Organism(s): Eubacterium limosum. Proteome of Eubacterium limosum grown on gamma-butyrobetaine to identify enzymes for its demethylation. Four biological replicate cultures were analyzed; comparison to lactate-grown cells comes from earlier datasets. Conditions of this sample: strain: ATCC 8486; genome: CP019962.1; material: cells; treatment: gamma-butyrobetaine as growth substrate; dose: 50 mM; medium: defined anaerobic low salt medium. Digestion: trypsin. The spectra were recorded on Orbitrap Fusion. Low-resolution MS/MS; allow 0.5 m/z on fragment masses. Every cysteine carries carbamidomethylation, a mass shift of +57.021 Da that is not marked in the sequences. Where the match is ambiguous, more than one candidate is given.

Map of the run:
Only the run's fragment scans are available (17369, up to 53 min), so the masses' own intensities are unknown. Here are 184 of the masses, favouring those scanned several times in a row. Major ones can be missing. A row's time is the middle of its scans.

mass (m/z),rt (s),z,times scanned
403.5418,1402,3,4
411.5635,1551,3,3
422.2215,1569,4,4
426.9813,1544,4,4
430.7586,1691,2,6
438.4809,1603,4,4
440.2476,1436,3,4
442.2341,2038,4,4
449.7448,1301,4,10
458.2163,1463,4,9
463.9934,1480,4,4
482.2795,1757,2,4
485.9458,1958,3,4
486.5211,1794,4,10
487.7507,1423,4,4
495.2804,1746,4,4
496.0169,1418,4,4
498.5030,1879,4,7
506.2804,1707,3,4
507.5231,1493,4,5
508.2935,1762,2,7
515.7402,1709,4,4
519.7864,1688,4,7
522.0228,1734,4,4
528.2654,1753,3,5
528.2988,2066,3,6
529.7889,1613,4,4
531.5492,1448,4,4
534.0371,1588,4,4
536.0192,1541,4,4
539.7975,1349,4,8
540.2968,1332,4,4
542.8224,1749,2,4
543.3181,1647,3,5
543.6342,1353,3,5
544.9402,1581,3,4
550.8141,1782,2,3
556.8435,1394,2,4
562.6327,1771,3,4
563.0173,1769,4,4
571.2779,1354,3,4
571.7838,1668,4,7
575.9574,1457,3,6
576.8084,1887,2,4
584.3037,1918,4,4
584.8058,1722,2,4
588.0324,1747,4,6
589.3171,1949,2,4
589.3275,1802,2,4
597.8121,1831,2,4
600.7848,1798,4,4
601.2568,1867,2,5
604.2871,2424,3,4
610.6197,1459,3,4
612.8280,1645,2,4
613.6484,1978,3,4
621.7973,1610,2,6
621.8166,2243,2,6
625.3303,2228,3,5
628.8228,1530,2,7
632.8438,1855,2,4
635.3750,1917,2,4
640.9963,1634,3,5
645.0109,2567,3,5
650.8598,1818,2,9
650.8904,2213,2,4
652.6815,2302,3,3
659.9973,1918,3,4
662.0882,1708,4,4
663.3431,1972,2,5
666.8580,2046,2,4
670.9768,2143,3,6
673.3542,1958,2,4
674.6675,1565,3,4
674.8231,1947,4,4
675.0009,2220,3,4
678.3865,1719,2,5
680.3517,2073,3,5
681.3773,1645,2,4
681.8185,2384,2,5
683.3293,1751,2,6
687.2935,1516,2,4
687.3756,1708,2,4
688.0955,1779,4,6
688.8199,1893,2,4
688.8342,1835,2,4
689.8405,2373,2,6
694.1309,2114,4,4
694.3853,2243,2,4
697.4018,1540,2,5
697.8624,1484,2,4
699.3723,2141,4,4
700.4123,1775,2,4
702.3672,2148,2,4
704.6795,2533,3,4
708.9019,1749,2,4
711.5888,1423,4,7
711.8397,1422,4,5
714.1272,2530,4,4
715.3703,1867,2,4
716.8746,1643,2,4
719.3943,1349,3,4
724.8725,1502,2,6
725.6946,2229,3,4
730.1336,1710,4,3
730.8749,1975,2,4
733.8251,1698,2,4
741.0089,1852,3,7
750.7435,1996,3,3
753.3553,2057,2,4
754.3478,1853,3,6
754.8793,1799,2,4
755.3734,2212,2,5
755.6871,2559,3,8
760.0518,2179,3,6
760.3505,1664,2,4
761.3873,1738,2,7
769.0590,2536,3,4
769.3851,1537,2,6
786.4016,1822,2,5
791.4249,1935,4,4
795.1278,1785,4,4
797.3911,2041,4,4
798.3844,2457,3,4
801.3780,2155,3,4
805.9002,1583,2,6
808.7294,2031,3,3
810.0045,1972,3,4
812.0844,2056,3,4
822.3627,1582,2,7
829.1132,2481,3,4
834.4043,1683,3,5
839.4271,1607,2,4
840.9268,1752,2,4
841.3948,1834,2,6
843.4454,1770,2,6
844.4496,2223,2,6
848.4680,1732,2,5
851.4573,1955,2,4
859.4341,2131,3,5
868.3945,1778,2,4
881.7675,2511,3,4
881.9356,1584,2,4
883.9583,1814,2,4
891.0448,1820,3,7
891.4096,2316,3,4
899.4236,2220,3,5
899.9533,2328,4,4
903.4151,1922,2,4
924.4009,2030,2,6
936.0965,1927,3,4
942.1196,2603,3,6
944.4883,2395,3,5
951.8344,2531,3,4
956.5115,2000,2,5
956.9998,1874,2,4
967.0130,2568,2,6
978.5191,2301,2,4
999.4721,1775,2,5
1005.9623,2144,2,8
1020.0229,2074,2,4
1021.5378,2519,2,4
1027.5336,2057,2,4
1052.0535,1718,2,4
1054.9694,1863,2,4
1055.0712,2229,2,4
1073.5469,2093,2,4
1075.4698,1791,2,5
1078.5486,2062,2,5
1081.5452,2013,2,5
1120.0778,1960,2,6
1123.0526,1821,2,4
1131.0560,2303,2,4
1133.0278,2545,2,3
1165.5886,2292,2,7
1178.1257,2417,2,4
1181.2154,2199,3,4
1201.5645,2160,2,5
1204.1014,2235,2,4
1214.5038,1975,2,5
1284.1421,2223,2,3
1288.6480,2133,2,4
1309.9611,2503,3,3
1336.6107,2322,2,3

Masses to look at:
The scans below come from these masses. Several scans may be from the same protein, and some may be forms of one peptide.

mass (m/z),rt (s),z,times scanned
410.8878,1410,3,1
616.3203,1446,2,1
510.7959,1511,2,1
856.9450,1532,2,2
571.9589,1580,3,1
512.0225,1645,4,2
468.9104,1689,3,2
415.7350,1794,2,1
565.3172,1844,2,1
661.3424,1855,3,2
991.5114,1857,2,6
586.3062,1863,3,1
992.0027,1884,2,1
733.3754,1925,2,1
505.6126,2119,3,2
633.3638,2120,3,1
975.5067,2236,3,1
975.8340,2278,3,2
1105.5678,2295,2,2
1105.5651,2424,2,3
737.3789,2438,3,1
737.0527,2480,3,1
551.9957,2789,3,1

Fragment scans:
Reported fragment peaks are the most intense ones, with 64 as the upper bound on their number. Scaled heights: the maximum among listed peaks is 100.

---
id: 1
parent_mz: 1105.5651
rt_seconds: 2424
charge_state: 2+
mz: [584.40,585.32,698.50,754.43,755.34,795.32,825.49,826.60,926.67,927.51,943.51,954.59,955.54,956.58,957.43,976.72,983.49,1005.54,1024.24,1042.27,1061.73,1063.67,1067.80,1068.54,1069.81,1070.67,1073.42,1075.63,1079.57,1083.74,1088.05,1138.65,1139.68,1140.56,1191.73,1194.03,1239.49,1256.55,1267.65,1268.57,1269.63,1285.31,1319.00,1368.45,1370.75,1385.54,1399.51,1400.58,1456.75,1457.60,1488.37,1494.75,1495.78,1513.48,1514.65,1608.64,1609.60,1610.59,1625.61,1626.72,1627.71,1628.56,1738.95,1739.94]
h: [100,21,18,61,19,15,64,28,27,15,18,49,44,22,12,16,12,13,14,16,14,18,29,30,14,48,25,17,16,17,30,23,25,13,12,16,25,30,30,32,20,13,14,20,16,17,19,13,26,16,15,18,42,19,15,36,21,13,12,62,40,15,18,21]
Best hit: DELNN[+0.9840]ENLEALEAGLPNLLK [low]; else DELNNEN[+0.9840]LEALEAGLPNLLK [very low]; else DELN[+0.9840]NENLEALEAGLPNLLK [very low]
Source protein: Formate--tetrahydrofolate ligase (fhs, A0AAC9QSG9)
Labelled peaks (top candidate):
584.40: y5
754.43: y7
825.49: y8
954.59: y9
1138.65: y11
1267.65: y12
1494.75: y14
1738.95: y16
983.49: y18++
943.51: b8
1256.55: b11
1385.54: b12
1456.75: b13
1626.72: b15
1239.49: b11-NH3
1608.64: b15-H2O
585.32: y5 13C
755.34: y7 13C
826.60: y8 13C
1457.60: b13 13C
1609.60: b15-H2O 13C
1627.71: b15 13C
1739.94: y16 13C

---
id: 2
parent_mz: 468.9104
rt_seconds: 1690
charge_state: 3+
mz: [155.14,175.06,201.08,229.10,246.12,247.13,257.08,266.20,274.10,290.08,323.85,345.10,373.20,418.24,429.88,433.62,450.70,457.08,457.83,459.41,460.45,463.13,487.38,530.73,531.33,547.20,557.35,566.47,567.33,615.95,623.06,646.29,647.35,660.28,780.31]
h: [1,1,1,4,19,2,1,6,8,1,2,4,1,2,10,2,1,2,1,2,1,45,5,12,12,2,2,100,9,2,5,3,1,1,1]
Best hit: CLASDIVDLKDR [high]
Source protein: Formate--tetrahydrofolate ligase (fhs, A0AAC9QSG9)
Labelled peaks:
531.33: y4
266.20: y4++
646.29: y5
323.85: y5++
429.88: y7++
487.38: y8++
530.73: y9++
566.47: y10++
623.06: y11++
274.10: b2
345.10: b3
547.20: b5
660.28: b6
615.95: b11++
557.35: y10-H2O++
246.12: a2
463.13: prec-H2O+++
647.35: y5 13C

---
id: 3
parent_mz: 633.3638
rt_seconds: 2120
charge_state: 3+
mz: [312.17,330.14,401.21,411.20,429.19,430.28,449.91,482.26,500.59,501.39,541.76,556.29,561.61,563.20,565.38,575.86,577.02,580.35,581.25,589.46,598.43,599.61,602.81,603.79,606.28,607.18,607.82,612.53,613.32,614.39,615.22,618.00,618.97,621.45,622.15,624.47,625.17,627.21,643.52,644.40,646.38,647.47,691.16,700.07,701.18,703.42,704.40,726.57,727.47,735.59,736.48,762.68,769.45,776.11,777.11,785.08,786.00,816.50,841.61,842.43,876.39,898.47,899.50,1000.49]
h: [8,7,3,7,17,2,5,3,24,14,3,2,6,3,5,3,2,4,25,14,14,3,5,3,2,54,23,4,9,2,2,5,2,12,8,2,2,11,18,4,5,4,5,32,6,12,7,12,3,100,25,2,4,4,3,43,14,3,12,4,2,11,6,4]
Best hit: N[+0.9840]TLVALREPSLGPVFGVK [high]
Source protein: Formate--tetrahydrofolate ligase (fhs, A0AAC9QSG9)
Labelled peaks:
646.38: y6
703.42: y7
816.50: y8
1000.49: y10
500.59: y10++
565.38: y11++
643.52: y12++
700.07: y13++
735.59: y14++
785.08: y15++
841.61: y16++
330.14: b3
429.19: b4
613.32: b6
769.45: b7
898.47: b8
541.76: b10++
598.43: b11++
726.57: y14-H2O++
312.17: b3-H2O
411.20: b4-H2O
482.26: b5-H2O
430.28: b4 13C
614.39: b6 13C
704.40: y7 13C
899.50: b8 13C

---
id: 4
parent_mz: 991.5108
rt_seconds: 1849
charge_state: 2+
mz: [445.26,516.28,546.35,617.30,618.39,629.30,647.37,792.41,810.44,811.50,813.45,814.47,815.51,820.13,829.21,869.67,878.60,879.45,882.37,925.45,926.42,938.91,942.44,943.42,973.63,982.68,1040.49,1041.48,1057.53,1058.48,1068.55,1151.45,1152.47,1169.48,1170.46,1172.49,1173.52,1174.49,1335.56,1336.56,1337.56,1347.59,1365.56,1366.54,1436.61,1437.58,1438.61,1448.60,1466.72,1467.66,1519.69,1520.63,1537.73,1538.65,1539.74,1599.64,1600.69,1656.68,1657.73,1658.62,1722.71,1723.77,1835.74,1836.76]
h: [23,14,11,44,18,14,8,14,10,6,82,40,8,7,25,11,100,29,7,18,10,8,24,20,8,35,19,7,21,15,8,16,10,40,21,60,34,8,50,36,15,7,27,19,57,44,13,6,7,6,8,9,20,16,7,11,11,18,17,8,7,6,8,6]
Best hit: IIVGYTYDDEPVTAGQLK [high]
Source protein: Formate--tetrahydrofolate ligase (fhs, A0AAC9QSG9)
Labelled peaks:
445.26: y4
516.28: y5
617.30: y6
813.45: y8
942.44: y9
1057.53: y10
1172.49: y11
1335.56: y12
1436.61: y13
1599.64: y14
1656.68: y15
878.60: y16++
546.35: b5
647.37: b6
810.44: b7
925.45: b8
1040.49: b9
1169.48: b10
1365.56: b12
1466.72: b13
1537.73: b14
1722.71: b16
1835.74: b17
629.30: b6-H2O
792.41: b7-H2O
1151.45: b10-H2O
1347.59: b12-H2O
1448.60: b13-H2O
1519.69: b14-H2O
982.68: prec-H2O++
618.39: y6 13C
811.50: b7 13C
814.47: y8 13C
926.42: b8 13C
1041.48: b9 13C
1058.48: y10 13C
1152.47: b10-H2O 13C
1170.46: b10 13C
1173.52: y11 13C
1336.56: y12 13C
1366.54: b12 13C
1437.58: y13 13C
1467.66: b13 13C
1538.65: b14 13C
1600.69: y14 13C
1657.73: y15 13C
1723.77: b16 13C
1836.76: b17 13C

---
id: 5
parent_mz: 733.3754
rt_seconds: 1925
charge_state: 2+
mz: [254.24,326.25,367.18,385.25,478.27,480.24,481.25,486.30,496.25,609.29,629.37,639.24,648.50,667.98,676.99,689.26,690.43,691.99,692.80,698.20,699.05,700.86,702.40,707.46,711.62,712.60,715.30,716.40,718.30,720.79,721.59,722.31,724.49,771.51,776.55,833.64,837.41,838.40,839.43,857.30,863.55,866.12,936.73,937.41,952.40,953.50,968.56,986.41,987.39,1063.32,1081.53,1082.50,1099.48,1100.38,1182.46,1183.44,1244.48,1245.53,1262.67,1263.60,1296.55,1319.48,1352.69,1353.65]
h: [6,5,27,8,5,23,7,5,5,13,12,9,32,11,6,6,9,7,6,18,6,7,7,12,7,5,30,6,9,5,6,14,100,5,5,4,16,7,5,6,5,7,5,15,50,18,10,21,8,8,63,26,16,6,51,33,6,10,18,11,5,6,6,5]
Best hit: LGLTEDDLELYGK [high]
Source protein: Formate--tetrahydrofolate ligase (fhs, A0AAC9QSG9)
Labelled peaks:
480.24: y4
609.29: y5
722.31: y6
837.41: y7
952.40: y8
1081.53: y9
1182.46: y10
648.50: y11++
1352.69: y12
676.99: y12++
385.25: b4
629.37: b6
857.30: b8
986.41: b9
1099.48: b10
1262.67: b11
1319.48: b12
639.24: y11-H2O++
667.98: y12-H2O++
496.25: b5-H2O
968.56: b9-H2O
1244.48: b11-H2O
486.30: a5
367.18: y3 or b4-H2O
724.49: prec-H2O++
481.25: y4 13C
838.40: y7 13C
953.50: y8 13C
987.39: b9 13C
1082.50: y9 13C
1100.38: b10 13C
1183.44: y10 13C
1263.60: b11 13C
1353.65: y12 13C

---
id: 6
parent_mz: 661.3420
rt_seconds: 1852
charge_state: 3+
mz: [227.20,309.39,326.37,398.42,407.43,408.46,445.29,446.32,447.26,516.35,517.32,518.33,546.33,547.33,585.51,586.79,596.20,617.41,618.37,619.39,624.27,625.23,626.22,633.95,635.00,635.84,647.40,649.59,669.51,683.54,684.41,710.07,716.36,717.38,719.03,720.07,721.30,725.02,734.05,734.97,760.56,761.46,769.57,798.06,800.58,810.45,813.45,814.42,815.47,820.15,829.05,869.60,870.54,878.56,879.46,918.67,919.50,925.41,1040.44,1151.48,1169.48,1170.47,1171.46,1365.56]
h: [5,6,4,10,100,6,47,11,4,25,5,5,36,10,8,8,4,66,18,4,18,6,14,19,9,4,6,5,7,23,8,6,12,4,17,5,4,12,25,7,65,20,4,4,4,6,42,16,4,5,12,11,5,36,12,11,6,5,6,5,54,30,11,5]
Same neutral mass as scan 4, in a different charge state and at about the same time. Recurring here: that scan's b9, b10, b12, y4, y5, y6, y8 and y16++.
Best hit: IIVGYTYDDEPVTAGQLK [high]
Source protein: Formate--tetrahydrofolate ligase (fhs, A0AAC9QSG9)
Labelled peaks:
445.29: y4
516.35: y5
617.41: y6
716.36: y7
813.45: y8
407.43: y8++
586.79: y11++
719.03: y13++
800.58: y14++
829.05: y15++
878.56: y16++
227.20: b2
326.37: b3
546.33: b5
647.40: b6
810.45: b7
925.41: b8
1040.44: b9
1169.48: b10
585.51: b10++
633.95: b11++
1365.56: b12
683.54: b12++
734.05: b13++
769.57: b14++
798.06: b15++
918.67: b17++
869.60: y16-H2O++
1151.48: b10-H2O
725.02: b13-H2O++
760.56: b14-H2O++
446.32: y4 13C
517.32: y5 13C
547.33: b5 13C
618.37: y6 13C
717.38: y7 13C
814.42: y8 13C
1170.47: b10 13C

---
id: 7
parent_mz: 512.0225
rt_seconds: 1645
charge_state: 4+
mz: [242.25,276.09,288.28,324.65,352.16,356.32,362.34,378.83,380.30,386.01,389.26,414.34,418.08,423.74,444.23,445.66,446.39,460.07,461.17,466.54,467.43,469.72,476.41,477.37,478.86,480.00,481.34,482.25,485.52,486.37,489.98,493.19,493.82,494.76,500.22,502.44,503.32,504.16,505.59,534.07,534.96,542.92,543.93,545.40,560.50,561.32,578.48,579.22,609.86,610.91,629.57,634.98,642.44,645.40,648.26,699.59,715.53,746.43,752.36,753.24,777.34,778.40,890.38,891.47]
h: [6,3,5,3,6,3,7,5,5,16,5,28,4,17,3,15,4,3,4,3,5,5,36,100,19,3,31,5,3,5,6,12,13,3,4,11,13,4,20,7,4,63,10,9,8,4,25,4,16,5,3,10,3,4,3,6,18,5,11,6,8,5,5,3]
Best hit: GFKSDIEIAQEAKPQDIR [high]
Source protein: Formate--tetrahydrofolate ligase (fhs, A0AAC9QSG9)
Labelled peaks:
288.28: y2
414.34: y7++
478.86: y8++
578.48: y10++
634.98: y11++
423.74: y11+++
648.26: b6
777.34: b7
890.38: b8
445.66: b8++
481.34: b9++
545.40: b10++
609.86: b11++
645.40: b12++
386.01: y10+++ or y3-NH3
542.92: y9++ or y14+++
891.47: b8 13C

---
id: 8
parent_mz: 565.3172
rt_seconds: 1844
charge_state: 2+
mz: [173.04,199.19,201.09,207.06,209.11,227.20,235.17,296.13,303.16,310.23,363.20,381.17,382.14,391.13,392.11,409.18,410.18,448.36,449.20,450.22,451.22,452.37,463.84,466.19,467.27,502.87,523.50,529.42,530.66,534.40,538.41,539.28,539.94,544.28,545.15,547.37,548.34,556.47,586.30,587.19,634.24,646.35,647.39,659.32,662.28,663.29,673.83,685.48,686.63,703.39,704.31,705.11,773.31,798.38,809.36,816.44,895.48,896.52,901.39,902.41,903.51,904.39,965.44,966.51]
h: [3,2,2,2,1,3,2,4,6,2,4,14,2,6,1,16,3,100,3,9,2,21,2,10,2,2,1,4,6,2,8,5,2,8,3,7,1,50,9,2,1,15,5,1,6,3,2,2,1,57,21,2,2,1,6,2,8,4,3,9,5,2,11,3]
Compared with scan 3, the neutral mass is about 768.45 Da lighter. The peaks in common include that scan's y6, y7 and y8.
Best hit: EPSLGPVFGVK [high]
Source protein: Formate--tetrahydrofolate ligase (fhs, A0AAC9QSG9)
Labelled peaks:
303.16: y3
450.22: y4
646.35: y6
703.39: y7
816.44: y8
452.37: y9++
227.20: b2
296.13: b3-H2O
409.18: b4-H2O
466.19: b5-H2O
662.28: b7-H2O
809.36: b8-H2O
965.44: b10-H2O
199.19: a2
556.47: prec-H2O++
451.22: y4 13C
467.27: b5-H2O 13C
647.39: y6 13C
663.29: b7-H2O 13C
704.31: y7 13C
966.51: b10-H2O 13C

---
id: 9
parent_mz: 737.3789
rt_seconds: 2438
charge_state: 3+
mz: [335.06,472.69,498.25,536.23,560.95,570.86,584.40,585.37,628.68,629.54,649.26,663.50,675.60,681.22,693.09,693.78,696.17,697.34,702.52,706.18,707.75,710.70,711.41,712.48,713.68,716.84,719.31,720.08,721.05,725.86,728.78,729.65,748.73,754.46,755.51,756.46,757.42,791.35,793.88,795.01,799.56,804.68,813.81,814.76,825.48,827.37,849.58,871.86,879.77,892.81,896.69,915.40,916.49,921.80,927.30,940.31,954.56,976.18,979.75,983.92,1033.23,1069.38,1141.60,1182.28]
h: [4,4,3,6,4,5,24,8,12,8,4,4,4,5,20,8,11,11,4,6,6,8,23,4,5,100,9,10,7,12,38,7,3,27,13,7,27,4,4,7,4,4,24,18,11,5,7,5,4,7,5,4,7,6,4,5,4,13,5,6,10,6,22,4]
Best hit: DELNNEN[+0.9840]LEALEAGLPNLLK [very low]; else DELN[+0.9840]NENLEALEAGLPNLLK [very low]; else DELNN[+0.9840]ENLEALEAGLPNLLK [very low]
Source protein: Formate--tetrahydrofolate ligase (fhs, A0AAC9QSG9)
Labelled peaks (top candidate):
584.40: y5
697.34: y6
754.46: y7
825.48: y8
954.56: y9
628.68: b11++
693.09: b12++
728.78: b13++
757.42: b14++
813.81: b15++
976.18: b18++
720.08: b13-H2O++
585.37: y5 13C
755.51: y7 13C

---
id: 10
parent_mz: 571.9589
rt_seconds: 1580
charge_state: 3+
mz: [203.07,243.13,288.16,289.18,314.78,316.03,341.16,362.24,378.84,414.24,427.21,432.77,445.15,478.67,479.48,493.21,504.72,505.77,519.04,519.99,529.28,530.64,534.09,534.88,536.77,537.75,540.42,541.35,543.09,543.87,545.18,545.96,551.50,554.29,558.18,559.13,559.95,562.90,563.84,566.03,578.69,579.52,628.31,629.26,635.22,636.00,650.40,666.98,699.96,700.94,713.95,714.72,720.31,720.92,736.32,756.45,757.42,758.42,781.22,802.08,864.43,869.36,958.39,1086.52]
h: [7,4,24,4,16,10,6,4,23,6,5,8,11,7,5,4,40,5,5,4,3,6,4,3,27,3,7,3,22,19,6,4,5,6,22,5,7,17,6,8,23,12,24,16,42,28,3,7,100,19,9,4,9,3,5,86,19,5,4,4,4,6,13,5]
Compared with scan 7, this peptide measures about 331.21 Da lighter. Shared peaks include that scan's y2, y7++, y8++, y10++ and y11++.
Best hit: SDIEIAQ[+0.9840]EAKPQDIR [high]
Source protein: Formate--tetrahydrofolate ligase (fhs, A0AAC9QSG9)
Labelled peaks:
288.16: y2
628.31: y5
314.78: y5++
378.84: y6++
414.24: y7++
478.67: y8++
578.69: y10++
635.22: y11++
699.96: y12++
504.72: y13+++
203.07: b2
316.03: b3
445.15: b4
558.18: b5
958.39: b9
1086.52: b10
713.95: b13++
427.21: b4-H2O
869.36: b8-H2O
543.09: y14+++ or y9++
756.45: y6 or y13++
566.03: prec-H2O+++
559.13: b5 13C

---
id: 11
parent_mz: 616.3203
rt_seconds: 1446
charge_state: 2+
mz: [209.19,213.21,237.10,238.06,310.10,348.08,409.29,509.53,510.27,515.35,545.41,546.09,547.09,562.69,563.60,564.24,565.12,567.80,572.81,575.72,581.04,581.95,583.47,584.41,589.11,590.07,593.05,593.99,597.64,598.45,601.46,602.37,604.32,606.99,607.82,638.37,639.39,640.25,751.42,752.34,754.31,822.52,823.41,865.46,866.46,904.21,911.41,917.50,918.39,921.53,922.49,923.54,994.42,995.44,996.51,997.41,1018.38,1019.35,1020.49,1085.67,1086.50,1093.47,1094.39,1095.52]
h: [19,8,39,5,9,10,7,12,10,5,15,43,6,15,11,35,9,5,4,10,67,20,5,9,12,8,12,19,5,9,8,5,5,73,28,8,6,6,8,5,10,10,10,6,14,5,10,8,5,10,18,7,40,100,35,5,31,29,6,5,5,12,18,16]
Best hit: HVEN[+0.9840]ITQVYK [low]; else HVENITQ[+0.9840]VYK [low]
Source protein: Formate--tetrahydrofolate ligase (fhs, A0AAC9QSG9)
Labelled peaks (top candidate):
310.10: y2
409.29: y3
638.37: y5
751.42: y6
866.46: y7
995.44: y8
1094.39: y9
237.10: b2
823.41: b7
922.49: b8
1085.67: b9
348.08: b3-H2O
209.19: a2
606.99: prec-H2O++
752.34: y6 13C
923.54: b8 13C
996.51: y8 13C
1095.52: y9 13C

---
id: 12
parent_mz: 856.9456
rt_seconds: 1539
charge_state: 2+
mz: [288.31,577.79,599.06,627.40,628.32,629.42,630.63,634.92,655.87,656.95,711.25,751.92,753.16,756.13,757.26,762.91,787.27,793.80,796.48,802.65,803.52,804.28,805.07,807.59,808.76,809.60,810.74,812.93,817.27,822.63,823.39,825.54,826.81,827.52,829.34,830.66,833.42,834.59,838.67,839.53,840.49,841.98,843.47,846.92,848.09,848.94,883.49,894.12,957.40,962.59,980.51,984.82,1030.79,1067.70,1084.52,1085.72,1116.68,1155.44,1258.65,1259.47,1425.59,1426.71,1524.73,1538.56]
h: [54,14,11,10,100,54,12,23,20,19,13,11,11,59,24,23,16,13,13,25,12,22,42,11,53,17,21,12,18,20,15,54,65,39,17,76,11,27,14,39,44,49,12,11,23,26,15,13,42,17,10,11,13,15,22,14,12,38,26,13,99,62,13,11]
Relative to scan 10, the neutral mass is about 0.98 Da lighter. Shared peaks include scan 10's y2, y5 and y11++.
Best hit: SDIEIAQEAKPQDIR [high]
Source protein: Formate--tetrahydrofolate ligase (fhs, A0AAC9QSG9)
Labelled peaks:
288.31: y2
628.32: y5
827.52: y7
1084.52: y9
1155.44: y10
634.92: y11++
957.40: b9
655.87: b12++
1425.59: b13
1538.56: b14
756.13: y13++ or y6
848.09: prec-H2O++
629.42: y5 13C
1426.71: b13 13C

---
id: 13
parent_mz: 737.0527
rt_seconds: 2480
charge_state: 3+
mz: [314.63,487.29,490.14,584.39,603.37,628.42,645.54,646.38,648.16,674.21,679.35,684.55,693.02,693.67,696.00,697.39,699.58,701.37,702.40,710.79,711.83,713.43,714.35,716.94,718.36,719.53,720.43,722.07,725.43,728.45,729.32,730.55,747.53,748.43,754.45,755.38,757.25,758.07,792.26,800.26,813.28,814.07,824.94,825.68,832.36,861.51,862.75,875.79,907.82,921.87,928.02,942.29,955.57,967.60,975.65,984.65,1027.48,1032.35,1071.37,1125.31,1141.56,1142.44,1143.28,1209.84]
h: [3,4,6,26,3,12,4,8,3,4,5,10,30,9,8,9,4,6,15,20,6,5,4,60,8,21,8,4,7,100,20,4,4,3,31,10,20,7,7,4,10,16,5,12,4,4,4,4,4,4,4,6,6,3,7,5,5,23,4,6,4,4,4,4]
Best hit: DELNNENLEALEAGLPNLLK [fairly high]
Source protein: Formate--tetrahydrofolate ligase (fhs, A0AAC9QSG9)
Labelled peaks:
487.29: y4
584.39: y5
697.39: y6
754.45: y7
825.68: y8
942.29: b8
1071.37: b9
1142.44: b10
628.42: b11++
693.02: b12++
728.45: b13++
757.25: b14++
813.28: b15++
975.65: b18++
1032.35: b19++
719.53: b13-H2O++
755.38: y7 13C
1143.28: b10 13C

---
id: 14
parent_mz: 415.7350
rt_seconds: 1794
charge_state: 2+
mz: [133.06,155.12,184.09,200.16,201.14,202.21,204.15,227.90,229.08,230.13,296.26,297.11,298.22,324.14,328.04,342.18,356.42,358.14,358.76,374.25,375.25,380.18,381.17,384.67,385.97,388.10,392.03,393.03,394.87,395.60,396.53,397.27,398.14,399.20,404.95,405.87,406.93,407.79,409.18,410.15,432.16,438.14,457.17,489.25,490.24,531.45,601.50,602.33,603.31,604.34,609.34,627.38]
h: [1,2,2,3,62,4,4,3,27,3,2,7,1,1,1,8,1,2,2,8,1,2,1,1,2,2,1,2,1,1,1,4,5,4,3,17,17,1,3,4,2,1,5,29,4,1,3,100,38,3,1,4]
Best hit: N[+0.9840]IIDGLGK [high]
Source protein: Formate--tetrahydrofolate ligase (fhs, A0AAC9QSG9)
Labelled peaks:
204.15: y2
374.25: y4
489.25: y5
602.33: y6
229.08: b2
342.18: b3
457.17: b4
627.38: b6
201.14: a2
406.93: prec-H2O++
375.25: y4 13C
490.24: y5 13C
603.31: y6 13C

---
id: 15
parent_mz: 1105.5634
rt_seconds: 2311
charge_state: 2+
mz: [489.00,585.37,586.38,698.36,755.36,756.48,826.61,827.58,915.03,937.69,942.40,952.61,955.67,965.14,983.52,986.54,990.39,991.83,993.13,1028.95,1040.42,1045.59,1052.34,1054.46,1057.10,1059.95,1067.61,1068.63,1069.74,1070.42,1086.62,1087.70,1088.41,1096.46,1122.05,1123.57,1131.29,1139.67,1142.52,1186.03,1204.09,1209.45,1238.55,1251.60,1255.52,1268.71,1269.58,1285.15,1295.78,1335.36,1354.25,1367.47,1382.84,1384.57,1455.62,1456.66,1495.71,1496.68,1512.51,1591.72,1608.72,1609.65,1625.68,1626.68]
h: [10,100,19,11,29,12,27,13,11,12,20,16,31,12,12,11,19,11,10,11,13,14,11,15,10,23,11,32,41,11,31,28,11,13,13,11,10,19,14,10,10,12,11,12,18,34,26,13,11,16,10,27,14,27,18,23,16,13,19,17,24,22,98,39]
Best hit: DELNNENLEALEAGLPN[+0.9840]LLK [fairly high]
Source protein: Formate--tetrahydrofolate ligase (fhs, A0AAC9QSG9)
Labelled peaks:
585.37: y5
698.36: y6
755.36: y7
826.61: y8
955.67: y9
1068.63: y10
1139.67: y11
1268.71: y12
983.52: y18++
942.40: b8
1142.52: b10
1255.52: b11
1384.57: b12
1455.62: b13
1512.51: b14
1625.68: b15
1054.46: b9-NH3
1238.55: b11-NH3
1608.72: b15-NH3
1495.71: y14 or b14-NH3
1096.46: prec-H2O++
756.48: y7 13C
827.58: y8 13C
1269.58: y12 13C
1609.65: b15-NH3 13C
1626.68: b15 13C

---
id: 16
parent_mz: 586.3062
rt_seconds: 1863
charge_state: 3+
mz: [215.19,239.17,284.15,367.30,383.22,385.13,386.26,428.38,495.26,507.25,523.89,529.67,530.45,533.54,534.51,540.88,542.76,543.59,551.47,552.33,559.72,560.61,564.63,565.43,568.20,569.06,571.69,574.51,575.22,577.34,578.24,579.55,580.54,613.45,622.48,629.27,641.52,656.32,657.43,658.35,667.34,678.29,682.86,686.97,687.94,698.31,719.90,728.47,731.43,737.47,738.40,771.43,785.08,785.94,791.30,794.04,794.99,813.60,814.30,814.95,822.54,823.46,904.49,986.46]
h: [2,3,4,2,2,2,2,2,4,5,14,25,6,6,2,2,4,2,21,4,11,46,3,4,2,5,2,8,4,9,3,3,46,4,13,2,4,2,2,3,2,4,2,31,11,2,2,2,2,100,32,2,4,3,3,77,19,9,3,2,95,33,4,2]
Against scan 5, this peptide measures about 291.16 Da heavier. The peaks in common include that scan's b4, b6 and b9. Moved by the same mass, divided by the ion's charge: that scan's y11++ to 794.04 (y13++ here), y12++ to 822.54 (y14++ here).
Best hit: LGLTEDDLELYGKYK [high]
Source protein: Formate--tetrahydrofolate ligase (fhs, A0AAC9QSG9)
Labelled peaks:
495.26: y4
658.35: y5
507.25: y8++
622.48: y10++
686.97: y11++
737.47: y12++
794.04: y13++
529.67: y13+++
822.54: y14++
284.15: b3
385.13: b4
629.27: b6
986.46: b9
813.60: y14-H2O++
367.30: b4-H2O
580.54: prec-H2O+++

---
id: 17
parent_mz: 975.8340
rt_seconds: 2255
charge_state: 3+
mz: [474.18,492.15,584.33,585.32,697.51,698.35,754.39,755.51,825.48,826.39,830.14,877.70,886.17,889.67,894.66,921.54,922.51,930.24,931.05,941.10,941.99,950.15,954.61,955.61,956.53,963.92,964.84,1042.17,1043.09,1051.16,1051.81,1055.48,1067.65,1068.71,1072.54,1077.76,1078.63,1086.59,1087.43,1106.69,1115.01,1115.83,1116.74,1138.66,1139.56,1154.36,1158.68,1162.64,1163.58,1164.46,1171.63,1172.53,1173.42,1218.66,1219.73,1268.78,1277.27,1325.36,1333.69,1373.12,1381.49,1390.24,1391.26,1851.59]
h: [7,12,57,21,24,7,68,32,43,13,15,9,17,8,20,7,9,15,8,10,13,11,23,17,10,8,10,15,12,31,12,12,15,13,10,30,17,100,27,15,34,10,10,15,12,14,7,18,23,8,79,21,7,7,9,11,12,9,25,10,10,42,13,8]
Against scan 13, the neutral mass is about 716.34 Da heavier. Recurring here: that scan's y5, y6, y7 and y8. Shifted by that mass, divided by the ion's charge: scan 13's b12++ to 1051.16 (b19++ here), b13++ to 1086.59 (b20++ here), b14++ to 1115.01 (b21++ here), b15++ to 1171.63 (b22++ here), b18++ to 1333.69 (b25++ here).
Best hit: YN[+0.9840]GGVPKDELNNENLEALEAGLPNLLK [medium]; else YNGGVPKDELNN[+0.9840]ENLEALEAGLPNLLK [very low]; else YNGGVPKDELNNEN[+0.9840]LEALEAGLPNLLK [very low]; else YNGGVPKDELN[+0.9840]NENLEALEAGLPNLLK [very low]
Source protein: Formate--tetrahydrofolate ligase (fhs, A0AAC9QSG9)
Labelled peaks (top candidate):
584.33: y5
697.51: y6
754.39: y7
825.48: y8
954.61: y9
1067.65: y10
1138.66: y11
492.15: b5
830.14: b15++
894.66: b16++
930.24: b17++
1051.16: b19++
1086.59: b20++
1115.01: b21++
1171.63: b22++
1277.27: b24++
1333.69: b25++
1390.24: b26++
474.18: b5-H2O
1042.17: b19-H2O++
1077.76: b20-H2O++
1162.64: b22-H2O++
585.32: y5 13C
698.35: y6 13C
755.51: y7 13C
826.39: y8 13C
955.61: y9 13C
1139.56: y11 13C

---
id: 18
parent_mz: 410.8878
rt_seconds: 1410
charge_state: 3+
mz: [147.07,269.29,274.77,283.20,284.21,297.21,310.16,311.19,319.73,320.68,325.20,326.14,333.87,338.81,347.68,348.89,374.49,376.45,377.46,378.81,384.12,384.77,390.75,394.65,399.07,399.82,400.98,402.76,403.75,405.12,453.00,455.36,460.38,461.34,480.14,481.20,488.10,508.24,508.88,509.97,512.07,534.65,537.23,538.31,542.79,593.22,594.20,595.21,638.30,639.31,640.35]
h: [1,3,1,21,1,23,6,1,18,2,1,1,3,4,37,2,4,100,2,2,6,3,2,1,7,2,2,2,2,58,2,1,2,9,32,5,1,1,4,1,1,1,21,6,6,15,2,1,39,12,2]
Best hit: HVENITQVYK [high]
Source protein: Formate--tetrahydrofolate ligase (fhs, A0AAC9QSG9)
Labelled peaks:
310.16: y2
537.23: y4
269.29: y4++
638.30: y5
319.73: y5++
376.45: y6++
480.14: b4
593.22: b5
297.21: b5++
347.68: b6++
461.34: b8++
542.79: b9++
405.12: prec-H2O+++
481.20: b4 13C
594.20: b5 13C
639.31: y5 13C

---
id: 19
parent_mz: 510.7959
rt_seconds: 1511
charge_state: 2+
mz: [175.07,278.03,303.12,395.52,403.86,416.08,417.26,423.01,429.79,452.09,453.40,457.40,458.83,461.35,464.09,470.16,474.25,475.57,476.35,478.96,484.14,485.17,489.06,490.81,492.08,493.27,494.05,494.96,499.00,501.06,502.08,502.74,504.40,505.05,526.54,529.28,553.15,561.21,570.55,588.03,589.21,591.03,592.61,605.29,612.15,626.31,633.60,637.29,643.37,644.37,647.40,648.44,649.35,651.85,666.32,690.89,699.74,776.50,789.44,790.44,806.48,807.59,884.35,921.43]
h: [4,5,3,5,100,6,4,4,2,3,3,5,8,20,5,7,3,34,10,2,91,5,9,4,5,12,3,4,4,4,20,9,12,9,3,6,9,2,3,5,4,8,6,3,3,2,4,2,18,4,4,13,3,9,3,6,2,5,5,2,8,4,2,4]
Best hit: VDYNLLKR [high]
Source protein: Formate--tetrahydrofolate ligase (fhs, A0AAC9QSG9)
Labelled peaks:
175.07: y1
303.12: y2
529.28: y4
643.37: y5
806.48: y6
403.86: y6++
921.43: y7
461.35: y7++
492.08: b4
605.29: b5
626.31: y5-NH3
789.44: y6-NH3
464.09: a4
502.74: prec-NH3++
644.37: y5 13C
790.44: y6-NH3 13C
807.59: y6 13C

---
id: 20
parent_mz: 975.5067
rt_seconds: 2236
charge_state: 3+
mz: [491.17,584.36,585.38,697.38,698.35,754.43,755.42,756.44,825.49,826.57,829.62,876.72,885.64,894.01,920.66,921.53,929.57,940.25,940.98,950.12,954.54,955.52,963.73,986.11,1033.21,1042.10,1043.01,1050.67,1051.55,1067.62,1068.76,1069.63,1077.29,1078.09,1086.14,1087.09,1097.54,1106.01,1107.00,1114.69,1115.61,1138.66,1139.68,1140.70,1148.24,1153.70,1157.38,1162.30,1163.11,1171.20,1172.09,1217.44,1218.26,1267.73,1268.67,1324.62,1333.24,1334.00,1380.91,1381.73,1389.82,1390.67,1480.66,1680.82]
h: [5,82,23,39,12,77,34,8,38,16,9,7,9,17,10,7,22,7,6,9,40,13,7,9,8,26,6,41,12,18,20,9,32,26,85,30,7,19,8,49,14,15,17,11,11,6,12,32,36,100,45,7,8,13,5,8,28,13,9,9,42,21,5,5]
Against scan 13, the neutral mass is about 715.36 Da heavier. Recurring here: scan 13's y5, y6, y7 and y8. Shifted by that mass, divided by the ion's charge: that scan's b11++ to 986.11 (b18++ here), b12++ to 1050.67 (b19++ here), b13++ to 1086.14 (b20++ here), b14++ to 1114.69 (b21++ here), b15++ to 1171.20 (b22++ here).
Best hit: YNGGVPKDELNNENLEALEAGLPNLLK [high]
Source protein: Formate--tetrahydrofolate ligase (fhs, A0AAC9QSG9)
Labelled peaks:
584.36: y5
697.38: y6
754.43: y7
825.49: y8
954.54: y9
1067.62: y10
1138.66: y11
1267.73: y12
1217.44: y22++
491.17: b5
829.62: b15++
894.01: b16++
929.57: b17++
986.11: b18++
1050.67: b19++
1086.14: b20++
1114.69: b21++
1171.20: b22++
1333.24: b25++
1389.82: b26++
1106.01: b21-NH3++ or b21-H2O++
585.38: y5 13C
755.42: y7 13C
826.57: y8 13C
955.52: y9 13C
1268.67: y12 13C

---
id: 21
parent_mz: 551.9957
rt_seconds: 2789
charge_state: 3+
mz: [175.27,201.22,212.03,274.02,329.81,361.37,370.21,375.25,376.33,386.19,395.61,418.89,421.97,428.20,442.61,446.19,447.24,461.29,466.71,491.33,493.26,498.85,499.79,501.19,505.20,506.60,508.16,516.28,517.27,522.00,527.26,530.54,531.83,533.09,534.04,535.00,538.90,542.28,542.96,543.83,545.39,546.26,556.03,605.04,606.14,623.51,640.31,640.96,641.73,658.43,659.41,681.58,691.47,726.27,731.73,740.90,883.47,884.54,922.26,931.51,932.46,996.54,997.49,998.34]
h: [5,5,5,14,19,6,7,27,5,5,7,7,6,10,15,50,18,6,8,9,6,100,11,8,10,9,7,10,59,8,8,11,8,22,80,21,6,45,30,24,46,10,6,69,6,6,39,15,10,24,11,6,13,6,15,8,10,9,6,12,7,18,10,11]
Best hit: MAGLKPDAVIIVATVR [high]
Source protein: Formate--tetrahydrofolate ligase (fhs, A0AAC9QSG9)
Labelled peaks:
375.25: y3
446.19: y4
545.39: y5
658.43: y6
329.81: y6++
386.19: y7++
501.19: b5
883.47: b9
442.61: b9++
996.54: b10
498.85: b10++
605.04: b12++
640.31: b13++
740.90: b15++
527.26: y5-H2O
428.20: y12+++ or y4-H2O
376.33: y3 13C
447.24: y4 13C
546.26: y5 13C
659.41: y6 13C
997.49: b10 13C

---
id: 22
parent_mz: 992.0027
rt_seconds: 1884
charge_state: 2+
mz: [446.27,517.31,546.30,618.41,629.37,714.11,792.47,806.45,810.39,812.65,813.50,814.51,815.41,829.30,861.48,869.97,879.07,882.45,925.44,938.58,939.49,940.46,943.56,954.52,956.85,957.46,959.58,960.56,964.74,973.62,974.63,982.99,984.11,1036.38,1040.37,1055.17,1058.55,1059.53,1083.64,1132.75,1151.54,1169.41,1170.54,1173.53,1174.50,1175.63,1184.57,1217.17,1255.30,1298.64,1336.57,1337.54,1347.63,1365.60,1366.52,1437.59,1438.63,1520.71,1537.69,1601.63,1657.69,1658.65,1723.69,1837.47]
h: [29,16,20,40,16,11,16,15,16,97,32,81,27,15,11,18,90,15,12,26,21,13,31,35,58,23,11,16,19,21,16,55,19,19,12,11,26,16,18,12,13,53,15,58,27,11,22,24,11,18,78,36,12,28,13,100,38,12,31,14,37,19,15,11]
Relative to scan 4, this peptide measures about 0.98 Da heavier. The peaks in common include scan 4's b5, b7, b8, b9, b10, b12, b14 and y16++.
Best hit: IIVGYTYDDEPVTAGQ[+0.9840]LK [fairly high]
Source protein: Formate--tetrahydrofolate ligase (fhs, A0AAC9QSG9)
Labelled peaks:
446.27: y4
517.31: y5
618.41: y6
814.51: y8
943.56: y9
1058.55: y10
1173.53: y11
1336.57: y12
1437.59: y13
1657.69: y15
829.30: y15++
879.07: y16++
546.30: b5
810.39: b7
925.44: b8
1040.37: b9
1169.41: b10
1365.60: b12
1537.69: b14
1723.69: b16
629.37: b6-H2O
792.47: b7-H2O
1151.54: b10-H2O
1347.63: b12-H2O
982.99: prec-H2O++
815.41: y8 13C
1059.53: y10 13C
1170.54: b10 13C
1174.50: y11 13C
1337.54: y12 13C
1366.52: b12 13C
1438.63: y13 13C
1658.65: y15 13C

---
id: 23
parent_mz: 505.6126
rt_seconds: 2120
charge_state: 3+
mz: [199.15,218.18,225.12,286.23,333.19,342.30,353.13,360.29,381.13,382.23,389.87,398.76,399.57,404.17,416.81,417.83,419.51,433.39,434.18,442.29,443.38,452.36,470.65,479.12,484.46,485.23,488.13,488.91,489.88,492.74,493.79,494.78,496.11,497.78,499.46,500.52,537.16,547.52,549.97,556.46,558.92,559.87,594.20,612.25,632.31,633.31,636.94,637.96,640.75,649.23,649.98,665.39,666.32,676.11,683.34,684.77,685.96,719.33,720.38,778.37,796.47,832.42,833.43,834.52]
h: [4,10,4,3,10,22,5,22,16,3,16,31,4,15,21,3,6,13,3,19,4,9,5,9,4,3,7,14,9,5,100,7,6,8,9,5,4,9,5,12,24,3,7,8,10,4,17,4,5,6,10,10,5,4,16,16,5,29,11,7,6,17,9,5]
Best hit: ELGVNVALSEVWAK [high]
Source protein: Formate--tetrahydrofolate ligase (fhs, A0AAC9QSG9)
Labelled peaks:
218.18: y2
404.17: y3
632.31: y5
719.33: y6
360.29: y6++
832.42: y7
416.81: y7++
452.36: y8++
558.92: y10++
636.94: y12++
612.25: b6
683.34: b7
342.30: b7++
796.47: b8
398.76: b8++
442.29: b9++
556.46: b11++
225.12: b2-H2O
381.13: b4-H2O
333.19: b7-H2O++
778.37: b8-H2O
389.87: b8-H2O++
433.39: b9-H2O++
382.23: b4-H2O 13C
633.31: y5 13C
720.38: y6 13C
833.43: y7 13C

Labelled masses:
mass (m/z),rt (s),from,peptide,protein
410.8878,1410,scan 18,HVENITQVYK,fhs
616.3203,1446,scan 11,HVEN[+0.9840]ITQVYK (site uncertain),fhs
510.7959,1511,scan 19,VDYNLLKR,fhs
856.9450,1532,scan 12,SDIEIAQEAKPQDIR,fhs
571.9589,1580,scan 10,SDIEIAQ[+0.9840]EAKPQDIR,fhs
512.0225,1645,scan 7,GFKSDIEIAQEAKPQDIR,fhs
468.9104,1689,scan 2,CLASDIVDLKDR,fhs
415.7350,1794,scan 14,N[+0.9840]IIDGLGK,fhs
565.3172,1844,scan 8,EPSLGPVFGVK,fhs
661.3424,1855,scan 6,IIVGYTYDDEPVTAGQLK,fhs
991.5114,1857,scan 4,IIVGYTYDDEPVTAGQLK,fhs
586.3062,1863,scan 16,LGLTEDDLELYGKYK,fhs
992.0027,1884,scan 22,IIVGYTYDDEPVTAGQ[+0.9840]LK,fhs
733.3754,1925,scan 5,LGLTEDDLELYGK,fhs
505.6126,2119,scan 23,ELGVNVALSEVWAK,fhs
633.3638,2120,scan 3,N[+0.9840]TLVALREPSLGPVFGVK,fhs
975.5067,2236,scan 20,YNGGVPKDELNNENLEALEAGLPNLLK,fhs
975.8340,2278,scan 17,YN[+0.9840]GGVPKDELNNENLEALEAGLPNLLK (site uncertain),fhs
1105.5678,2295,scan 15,DELNNENLEALEAGLPN[+0.9840]LLK,fhs
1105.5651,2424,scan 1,DELNN[+0.9840]ENLEALEAGLPNLLK (site uncertain),fhs
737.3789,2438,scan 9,DELNNEN[+0.9840]LEALEAGLPNLLK (site uncertain),fhs
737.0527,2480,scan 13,DELNNENLEALEAGLPNLLK,fhs
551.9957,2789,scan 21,MAGLKPDAVIIVATVR,fhs

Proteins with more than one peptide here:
- Scans 1, 2, 3, 4, 5, 6, 7, 8, 9, 10, 11, 12, 13, 14, 15, 16, 17, 18, 19, 20, 21, 22 and 23: 15 peptides of Formate--tetrahydrofolate ligase (fhs, A0AAC9QSG9). These scans cover residues 2-19, 25-39, 42-49, 89-106, 177-184, 208-219, 223-240, 319-334, 338-374 and 401-414 of its 559 residues.